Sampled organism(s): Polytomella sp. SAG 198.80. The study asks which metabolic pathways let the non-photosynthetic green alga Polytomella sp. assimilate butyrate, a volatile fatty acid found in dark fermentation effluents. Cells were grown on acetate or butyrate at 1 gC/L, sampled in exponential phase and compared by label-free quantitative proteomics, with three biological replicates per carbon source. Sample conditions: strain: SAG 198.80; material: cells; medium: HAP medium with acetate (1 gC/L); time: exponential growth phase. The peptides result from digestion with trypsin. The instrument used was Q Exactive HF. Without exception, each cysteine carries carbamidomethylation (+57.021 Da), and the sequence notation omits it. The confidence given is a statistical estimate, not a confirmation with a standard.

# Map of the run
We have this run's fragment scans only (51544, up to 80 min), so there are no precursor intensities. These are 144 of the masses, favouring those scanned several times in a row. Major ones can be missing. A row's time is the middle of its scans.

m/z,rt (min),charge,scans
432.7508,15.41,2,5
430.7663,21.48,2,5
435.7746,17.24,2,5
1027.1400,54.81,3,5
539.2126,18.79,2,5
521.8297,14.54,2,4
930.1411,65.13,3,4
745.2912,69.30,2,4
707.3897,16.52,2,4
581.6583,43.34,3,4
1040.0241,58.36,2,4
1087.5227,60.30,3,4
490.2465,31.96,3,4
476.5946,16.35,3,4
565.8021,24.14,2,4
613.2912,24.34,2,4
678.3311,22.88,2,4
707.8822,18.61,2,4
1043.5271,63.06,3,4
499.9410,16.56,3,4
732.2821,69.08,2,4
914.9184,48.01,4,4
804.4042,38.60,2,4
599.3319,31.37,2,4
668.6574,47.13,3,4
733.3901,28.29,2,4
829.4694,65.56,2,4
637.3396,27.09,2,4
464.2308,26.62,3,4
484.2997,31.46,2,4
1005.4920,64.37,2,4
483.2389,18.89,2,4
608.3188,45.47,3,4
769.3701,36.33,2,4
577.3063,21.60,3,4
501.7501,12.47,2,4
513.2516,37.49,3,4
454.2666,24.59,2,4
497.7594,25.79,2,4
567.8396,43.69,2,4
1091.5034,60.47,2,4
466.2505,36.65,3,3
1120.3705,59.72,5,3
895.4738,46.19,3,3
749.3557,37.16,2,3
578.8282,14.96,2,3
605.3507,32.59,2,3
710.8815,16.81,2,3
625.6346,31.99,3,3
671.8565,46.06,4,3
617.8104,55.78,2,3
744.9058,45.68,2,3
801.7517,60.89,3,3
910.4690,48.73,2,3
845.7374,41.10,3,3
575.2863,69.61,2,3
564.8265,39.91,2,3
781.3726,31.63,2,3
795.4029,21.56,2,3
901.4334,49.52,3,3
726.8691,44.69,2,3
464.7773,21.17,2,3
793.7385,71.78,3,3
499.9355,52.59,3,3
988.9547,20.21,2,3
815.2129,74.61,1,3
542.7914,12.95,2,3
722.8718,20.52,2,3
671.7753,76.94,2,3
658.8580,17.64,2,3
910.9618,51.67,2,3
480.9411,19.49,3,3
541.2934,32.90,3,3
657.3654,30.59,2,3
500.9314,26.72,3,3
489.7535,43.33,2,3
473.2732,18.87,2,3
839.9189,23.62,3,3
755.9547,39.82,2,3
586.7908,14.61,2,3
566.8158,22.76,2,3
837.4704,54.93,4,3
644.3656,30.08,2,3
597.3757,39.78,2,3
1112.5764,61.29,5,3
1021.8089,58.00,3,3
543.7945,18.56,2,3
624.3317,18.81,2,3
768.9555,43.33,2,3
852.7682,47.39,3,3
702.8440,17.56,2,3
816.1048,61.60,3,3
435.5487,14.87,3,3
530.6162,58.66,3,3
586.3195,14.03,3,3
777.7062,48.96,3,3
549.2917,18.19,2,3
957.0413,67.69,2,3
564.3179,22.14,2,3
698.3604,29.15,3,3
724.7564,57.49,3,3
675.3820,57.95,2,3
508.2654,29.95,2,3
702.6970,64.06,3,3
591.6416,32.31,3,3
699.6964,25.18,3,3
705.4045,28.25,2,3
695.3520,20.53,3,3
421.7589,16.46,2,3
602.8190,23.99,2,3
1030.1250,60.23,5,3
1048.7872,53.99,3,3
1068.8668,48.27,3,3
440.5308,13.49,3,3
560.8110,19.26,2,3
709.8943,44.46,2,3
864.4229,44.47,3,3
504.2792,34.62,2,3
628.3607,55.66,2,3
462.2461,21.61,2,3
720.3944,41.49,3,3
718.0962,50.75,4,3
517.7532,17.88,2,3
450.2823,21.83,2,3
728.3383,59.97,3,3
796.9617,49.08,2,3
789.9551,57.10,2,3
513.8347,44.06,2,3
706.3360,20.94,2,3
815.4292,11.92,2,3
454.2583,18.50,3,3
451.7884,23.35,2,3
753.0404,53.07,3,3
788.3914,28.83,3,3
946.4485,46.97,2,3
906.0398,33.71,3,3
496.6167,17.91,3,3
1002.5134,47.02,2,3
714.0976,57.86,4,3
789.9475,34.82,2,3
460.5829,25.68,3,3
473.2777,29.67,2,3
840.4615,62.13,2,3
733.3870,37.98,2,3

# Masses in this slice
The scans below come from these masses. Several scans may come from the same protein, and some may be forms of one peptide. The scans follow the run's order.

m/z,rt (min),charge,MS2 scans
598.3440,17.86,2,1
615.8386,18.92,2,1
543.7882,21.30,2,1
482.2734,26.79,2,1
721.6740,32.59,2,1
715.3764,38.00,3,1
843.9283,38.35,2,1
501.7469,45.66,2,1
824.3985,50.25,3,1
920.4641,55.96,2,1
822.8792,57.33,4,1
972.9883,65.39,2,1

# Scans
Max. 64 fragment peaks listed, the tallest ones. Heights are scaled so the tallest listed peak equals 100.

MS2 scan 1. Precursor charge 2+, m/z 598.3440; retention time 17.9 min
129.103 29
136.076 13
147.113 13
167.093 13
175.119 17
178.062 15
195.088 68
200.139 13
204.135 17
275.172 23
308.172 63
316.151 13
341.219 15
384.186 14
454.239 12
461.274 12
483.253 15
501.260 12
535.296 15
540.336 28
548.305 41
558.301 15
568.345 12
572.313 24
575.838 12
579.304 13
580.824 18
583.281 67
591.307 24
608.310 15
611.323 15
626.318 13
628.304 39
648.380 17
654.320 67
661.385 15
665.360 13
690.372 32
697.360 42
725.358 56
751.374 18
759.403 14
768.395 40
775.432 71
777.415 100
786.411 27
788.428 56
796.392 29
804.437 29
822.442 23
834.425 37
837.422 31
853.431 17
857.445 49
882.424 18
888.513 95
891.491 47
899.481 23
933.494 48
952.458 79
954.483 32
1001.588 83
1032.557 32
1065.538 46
Possible identities:
  GHLINISSVAGK | 99%
Interpreted peaks:
147.11  y1
204.14  y2
275.17  y3
461.27  y5
548.31  y6
661.39  y7
775.43  y8
888.51  y9
1001.59  y10
195.09  b2
308.17  b3
535.30  b5
648.38  b6
822.44  b8
129.10  y1-H2O
804.44  b8-H2O
1032.56  b11-NH3
167.09  a2
341.22  int. LIN

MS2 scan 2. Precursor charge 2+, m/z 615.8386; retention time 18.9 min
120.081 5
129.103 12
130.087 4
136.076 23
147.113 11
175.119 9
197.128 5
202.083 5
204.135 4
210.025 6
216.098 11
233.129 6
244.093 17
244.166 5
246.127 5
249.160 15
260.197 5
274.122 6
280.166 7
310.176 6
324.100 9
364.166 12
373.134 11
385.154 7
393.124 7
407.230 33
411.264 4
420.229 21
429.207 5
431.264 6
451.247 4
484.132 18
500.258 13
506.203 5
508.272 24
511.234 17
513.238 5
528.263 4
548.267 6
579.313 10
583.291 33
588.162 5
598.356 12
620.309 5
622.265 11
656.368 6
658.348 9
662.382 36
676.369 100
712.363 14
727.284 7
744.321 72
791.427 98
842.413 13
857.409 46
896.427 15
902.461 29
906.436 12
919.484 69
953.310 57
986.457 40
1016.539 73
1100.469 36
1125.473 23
Possible identities:
  LTPQESSSLLR | 99%
Interpreted peaks:
175.12  y1
662.38  y6
791.43  y7
919.48  y8
1016.54  y9
902.46  y8-NH3
500.26  y9-NH3++
197.13  b2-H2O

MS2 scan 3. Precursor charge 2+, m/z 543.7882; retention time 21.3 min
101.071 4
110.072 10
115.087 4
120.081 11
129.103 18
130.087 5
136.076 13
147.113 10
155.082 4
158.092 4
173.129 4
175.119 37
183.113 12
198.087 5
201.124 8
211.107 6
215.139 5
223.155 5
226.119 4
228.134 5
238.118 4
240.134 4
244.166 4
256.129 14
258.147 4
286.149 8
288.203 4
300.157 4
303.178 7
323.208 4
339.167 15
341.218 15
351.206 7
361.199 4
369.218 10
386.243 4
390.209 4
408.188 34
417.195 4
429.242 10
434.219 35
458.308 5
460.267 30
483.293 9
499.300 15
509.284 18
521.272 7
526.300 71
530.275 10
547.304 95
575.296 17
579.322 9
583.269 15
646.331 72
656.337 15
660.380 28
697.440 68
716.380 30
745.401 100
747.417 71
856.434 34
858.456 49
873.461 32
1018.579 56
Possible identities:
  AAAQVADVWR | 99%
Interpreted peaks:
175.12  y1
361.20  y2
460.27  y3
575.30  y4
646.33  y5
745.40  y6
873.46  y7
158.09  y1-NH3
856.43  y7-NH3
115.09  a2
101.07  imm(Q)

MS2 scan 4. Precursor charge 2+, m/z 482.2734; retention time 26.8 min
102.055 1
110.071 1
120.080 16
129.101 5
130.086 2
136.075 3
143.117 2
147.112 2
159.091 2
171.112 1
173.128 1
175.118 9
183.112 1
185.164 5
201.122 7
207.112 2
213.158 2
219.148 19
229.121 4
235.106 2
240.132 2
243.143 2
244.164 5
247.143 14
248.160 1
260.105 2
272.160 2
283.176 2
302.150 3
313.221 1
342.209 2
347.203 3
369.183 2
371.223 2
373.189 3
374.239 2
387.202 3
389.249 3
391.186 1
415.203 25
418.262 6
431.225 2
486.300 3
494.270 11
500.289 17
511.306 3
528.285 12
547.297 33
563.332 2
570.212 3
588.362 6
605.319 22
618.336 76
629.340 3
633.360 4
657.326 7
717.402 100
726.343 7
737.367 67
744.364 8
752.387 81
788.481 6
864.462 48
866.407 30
Possible identities:
  VFVAGMIAR | 99%
Interpreted peaks:
175.12  y1
547.30  y5
618.34  y6
717.40  y7
864.46  y8
247.14  b2
342.21  y3-NH3
219.15  a2
143.12  int. VA-CO
171.11  int. VA
260.11  int. AGM
302.15  int. GMI
373.19  int. AGMI
120.08  imm(F)

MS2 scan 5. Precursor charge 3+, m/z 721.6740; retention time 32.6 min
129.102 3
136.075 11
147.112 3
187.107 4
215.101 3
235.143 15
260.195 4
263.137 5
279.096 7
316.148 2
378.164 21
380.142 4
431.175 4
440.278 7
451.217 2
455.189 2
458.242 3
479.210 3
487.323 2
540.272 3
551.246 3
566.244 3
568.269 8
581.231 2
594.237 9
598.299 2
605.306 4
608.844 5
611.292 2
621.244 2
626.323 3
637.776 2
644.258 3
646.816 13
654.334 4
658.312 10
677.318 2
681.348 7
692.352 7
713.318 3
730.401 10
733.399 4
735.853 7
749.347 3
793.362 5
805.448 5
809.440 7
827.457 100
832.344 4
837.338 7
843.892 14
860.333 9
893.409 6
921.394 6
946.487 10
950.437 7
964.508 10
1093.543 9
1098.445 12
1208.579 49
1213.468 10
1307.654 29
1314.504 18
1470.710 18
Possible identities:
  VYDVTDYVDEHPGGENILK | 99%
Interpreted peaks:
147.11  y1
260.20  y2
487.32  y4
730.40  y7
827.46  y8
964.51  y9
1093.54  y10
1208.58  y11
1307.65  y12
654.33  y12++
1470.71  y13
735.85  y13++
793.36  y14++
843.89  y15++
263.14  b2
378.16  b3
129.10  y1-H2O
809.44  y8-H2O
946.49  y9-H2O
235.14  a2
187.11  int. DV-CO
215.10  int. DV
279.10  int. YD
316.15  int. DVT
380.14  int. TDY
431.18  int. DVTD
455.19  int. PGGEN
479.21  int. YDVT
568.27  int. PGGENI
136.08  imm(Y)

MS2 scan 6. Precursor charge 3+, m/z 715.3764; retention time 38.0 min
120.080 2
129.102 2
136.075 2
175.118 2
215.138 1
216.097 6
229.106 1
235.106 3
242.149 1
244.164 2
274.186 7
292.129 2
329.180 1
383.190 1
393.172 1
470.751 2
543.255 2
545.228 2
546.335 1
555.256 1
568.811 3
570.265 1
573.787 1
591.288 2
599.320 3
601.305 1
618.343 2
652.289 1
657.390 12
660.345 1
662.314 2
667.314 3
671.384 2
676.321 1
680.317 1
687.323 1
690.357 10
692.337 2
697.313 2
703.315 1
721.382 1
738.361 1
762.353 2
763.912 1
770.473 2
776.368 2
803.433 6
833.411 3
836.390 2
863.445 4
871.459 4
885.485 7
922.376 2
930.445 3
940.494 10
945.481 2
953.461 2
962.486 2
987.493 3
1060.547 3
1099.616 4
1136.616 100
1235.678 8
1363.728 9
Possible identities:
  SQLTSTYQVPVHIVAMDVR | 99%
Interpreted peaks:
175.12  y1
274.19  y2
591.29  y5
690.36  y6
803.43  y7
940.49  y8
470.75  y8++
1136.62  y10
568.81  y10++
1235.68  y11
618.34  y11++
1363.73  y12
763.91  y13++
216.10  b2
329.18  b3
215.14  int. LT
242.15  int. QL
292.13  int. YQ
393.17  int. TYQ
546.34  int. PVHIV
136.08  imm(Y)

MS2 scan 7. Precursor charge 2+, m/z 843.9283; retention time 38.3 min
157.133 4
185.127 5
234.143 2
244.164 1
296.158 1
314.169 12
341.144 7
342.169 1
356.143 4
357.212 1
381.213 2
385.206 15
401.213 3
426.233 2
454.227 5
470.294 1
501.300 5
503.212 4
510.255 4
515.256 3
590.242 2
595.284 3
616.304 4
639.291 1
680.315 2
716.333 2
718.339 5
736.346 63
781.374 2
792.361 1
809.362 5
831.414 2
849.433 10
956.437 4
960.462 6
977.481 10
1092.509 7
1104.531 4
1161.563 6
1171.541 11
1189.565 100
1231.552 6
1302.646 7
Possible identities:
  AIEALPDQLPEEFSK | 99%
Interpreted peaks:
234.14  y2
381.21  y3
510.26  y4
639.29  y5
736.35  y6
849.43  y7
977.48  y8
1092.51  y9
1189.57  y10
595.28  y10++
1302.65  y11
185.13  b2
314.17  b3
385.21  b4
718.34  y6-H2O
831.41  y7-H2O
960.46  y8-NH3
1171.54  y10-H2O
296.16  b3-H2O
157.13  a2
357.21  a4
341.14  int. PDQ
356.14  int. PEE
454.23  int. LPDQ
503.21  int. PEEF
590.24  int. PEEFS

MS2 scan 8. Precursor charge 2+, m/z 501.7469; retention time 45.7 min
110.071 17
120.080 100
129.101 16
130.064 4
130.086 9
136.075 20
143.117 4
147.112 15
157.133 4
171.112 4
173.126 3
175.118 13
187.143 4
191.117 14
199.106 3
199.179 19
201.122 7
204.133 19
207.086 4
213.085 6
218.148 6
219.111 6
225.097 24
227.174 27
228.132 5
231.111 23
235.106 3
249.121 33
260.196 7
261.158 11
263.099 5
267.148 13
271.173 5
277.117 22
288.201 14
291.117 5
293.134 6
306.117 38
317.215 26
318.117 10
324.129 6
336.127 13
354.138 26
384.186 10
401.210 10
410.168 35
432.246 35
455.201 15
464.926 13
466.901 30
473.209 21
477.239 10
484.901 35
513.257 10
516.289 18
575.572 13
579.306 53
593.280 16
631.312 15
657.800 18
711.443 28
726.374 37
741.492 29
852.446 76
Possible identities:
  EFFFDLGK | 99%
Interpreted peaks:
147.11  y1
204.13  y2
317.22  y3
432.25  y4
579.31  y5
726.37  y6
277.12  b2
129.10  y1-H2O
130.09  y1-NH3
249.12  a2
410.17  int. FFD
120.08  imm(F)

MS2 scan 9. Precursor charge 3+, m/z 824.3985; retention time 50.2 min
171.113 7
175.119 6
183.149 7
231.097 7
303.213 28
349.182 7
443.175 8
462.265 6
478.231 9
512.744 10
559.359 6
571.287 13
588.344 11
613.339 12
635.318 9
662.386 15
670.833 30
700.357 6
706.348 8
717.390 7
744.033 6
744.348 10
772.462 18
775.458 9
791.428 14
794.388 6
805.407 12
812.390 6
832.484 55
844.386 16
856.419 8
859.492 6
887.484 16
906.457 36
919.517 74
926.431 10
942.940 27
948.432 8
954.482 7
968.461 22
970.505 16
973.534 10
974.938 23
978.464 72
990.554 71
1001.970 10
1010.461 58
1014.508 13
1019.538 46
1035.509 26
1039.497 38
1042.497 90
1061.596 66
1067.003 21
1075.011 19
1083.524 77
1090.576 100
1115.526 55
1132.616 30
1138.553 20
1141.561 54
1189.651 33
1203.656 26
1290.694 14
Possible identities: none found

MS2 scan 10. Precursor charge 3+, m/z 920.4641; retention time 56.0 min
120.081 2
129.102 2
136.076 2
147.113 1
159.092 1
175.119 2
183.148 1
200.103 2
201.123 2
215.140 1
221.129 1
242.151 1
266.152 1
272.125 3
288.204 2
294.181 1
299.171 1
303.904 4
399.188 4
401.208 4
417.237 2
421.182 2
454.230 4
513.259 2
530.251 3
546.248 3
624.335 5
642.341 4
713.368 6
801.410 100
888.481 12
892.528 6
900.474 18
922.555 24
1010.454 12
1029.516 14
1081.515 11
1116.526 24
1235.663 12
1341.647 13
Possible identities:
  SIAEALGLAAEAPSVDFSEVPASEELR selected as M+1 | 90%
Interpreted peaks:
175.12  y1
288.20  y2
417.24  y3
801.41  y7
900.47  y8
1029.52  y9
201.12  b2
401.21  b4
642.34  b7
454.23  b5-H2O
624.34  b7-H2O
242.15  int. ALG
272.13  int. AEA
399.19  int. PSVD
120.08  imm(F)

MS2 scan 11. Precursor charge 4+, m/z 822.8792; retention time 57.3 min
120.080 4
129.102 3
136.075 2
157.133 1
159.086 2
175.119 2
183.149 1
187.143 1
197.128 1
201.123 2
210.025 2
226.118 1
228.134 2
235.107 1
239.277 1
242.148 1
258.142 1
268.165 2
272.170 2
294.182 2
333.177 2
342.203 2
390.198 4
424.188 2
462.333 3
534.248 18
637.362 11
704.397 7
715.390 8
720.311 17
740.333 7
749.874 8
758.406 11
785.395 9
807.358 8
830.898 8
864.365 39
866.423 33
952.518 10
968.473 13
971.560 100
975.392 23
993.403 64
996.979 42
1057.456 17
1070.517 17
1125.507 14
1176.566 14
Possible identities:
  KLEDDALFESVIHYAFGGM(ox)GVEGSGEGSGGEK | 90%
Interpreted peaks:
333.18  y3
390.20  y4
534.25  y6
720.31  y8
807.36  y9
864.37  y10
993.40  y11
785.40  b7
830.90  b14++
866.42  b15++
968.47  b17++
996.98  b18++
1070.52  b19++
129.10  y1-H2O
258.14  y2-H2O
975.39  y11-H2O
235.11  int. YA
120.08  imm(F)
136.08  imm(Y)

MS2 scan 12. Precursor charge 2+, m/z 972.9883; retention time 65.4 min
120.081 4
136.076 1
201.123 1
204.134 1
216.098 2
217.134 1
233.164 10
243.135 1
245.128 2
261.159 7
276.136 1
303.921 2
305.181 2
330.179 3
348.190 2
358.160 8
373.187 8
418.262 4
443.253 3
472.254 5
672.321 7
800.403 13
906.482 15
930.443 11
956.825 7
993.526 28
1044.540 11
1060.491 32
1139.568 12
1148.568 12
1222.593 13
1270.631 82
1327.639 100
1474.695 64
Possible identities:
  IEDIFGPIMEPFYAFR | 90%
Interpreted peaks:
800.40  y6
1060.49  y8
1270.63  y10
1327.64  y11
1474.70  y12
243.14  b2
358.16  b3
217.13  int. PF-CO
233.16  int. IF-CO
245.13  int. PF
261.16  int. IF
120.08  imm(F)
136.08  imm(Y)

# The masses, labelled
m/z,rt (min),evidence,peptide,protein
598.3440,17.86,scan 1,GHLINISSVAGK,Ketoreductase domain-containing protein (A0A7S0UK52)
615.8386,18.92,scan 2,LTPQESSSLLR,Cytochrome P450 (A0A7S0VC43)
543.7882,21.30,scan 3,AAAQVADVWR,Uncharacterized protein (A0A7S0V7U5)
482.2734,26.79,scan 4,VFVAGMIAR,Ketoreductase domain-containing protein (A0A7S0UK52)
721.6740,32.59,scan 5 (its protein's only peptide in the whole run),VYDVTDYVDEHPGGENILK,Cytochrome b5 heme-binding domain-containing protein (A0A7S0VCC7) (rests on one peptide)
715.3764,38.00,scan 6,SQLTSTYQVPVHIVAMDVR,Ketoreductase domain-containing protein (A0A7S0UK52)
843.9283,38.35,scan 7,AIEALPDQLPEEFSK,Ketoreductase domain-containing protein (A0A7S0UK52)
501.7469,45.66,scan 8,EFFFDLGK,Cytochrome P450 (A0A7S0VC43)
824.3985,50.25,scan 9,unknown,-
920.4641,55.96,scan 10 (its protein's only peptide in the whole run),SIAEALGLAAEAPSVDFSEVPASEELR selected as M+1,H/ACA ribonucleoprotein complex non-core subunit NAF1 (A0A7S0YRM9) (rests on one peptide)
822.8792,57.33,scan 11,KLEDDALFESVIHYAFGGM(ox)GVEGSGEGSGGEK,Carbohydrate kinase PfkB domain-containing protein (A0A7S0UNA7)
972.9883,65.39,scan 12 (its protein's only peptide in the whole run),IEDIFGPIMEPFYAFR,H/ACA ribonucleoprotein complex non-core subunit NAF1 (A0A7S0YRM9) (rests on one peptide)

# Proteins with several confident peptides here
- Scans 1, 4, 6 and 7: 4 peptides of Ketoreductase domain-containing protein (PPAR00522_LOCUS1396, A0A7S0UK52, Polytomella parva). These scans cover residues 58-76, 80-94, 136-144 and 147-158 of its 267 residues.
- Scans 2 and 8: 2 peptides of Cytochrome P450 (PPAR00522_LOCUS15982, A0A7S0VC43, Polytomella parva). These scans cover residues 535-545 and 553-560 of its 680 residues.
- Scans 10 and 12: 2 peptides of H/ACA ribonucleoprotein complex non-core subunit NAF1 (PPAR00522_LOCUS17132, A0A7S0YRM9, Polytomella parva). These scans cover residues 240-266 and 307-322 of its 455 residues.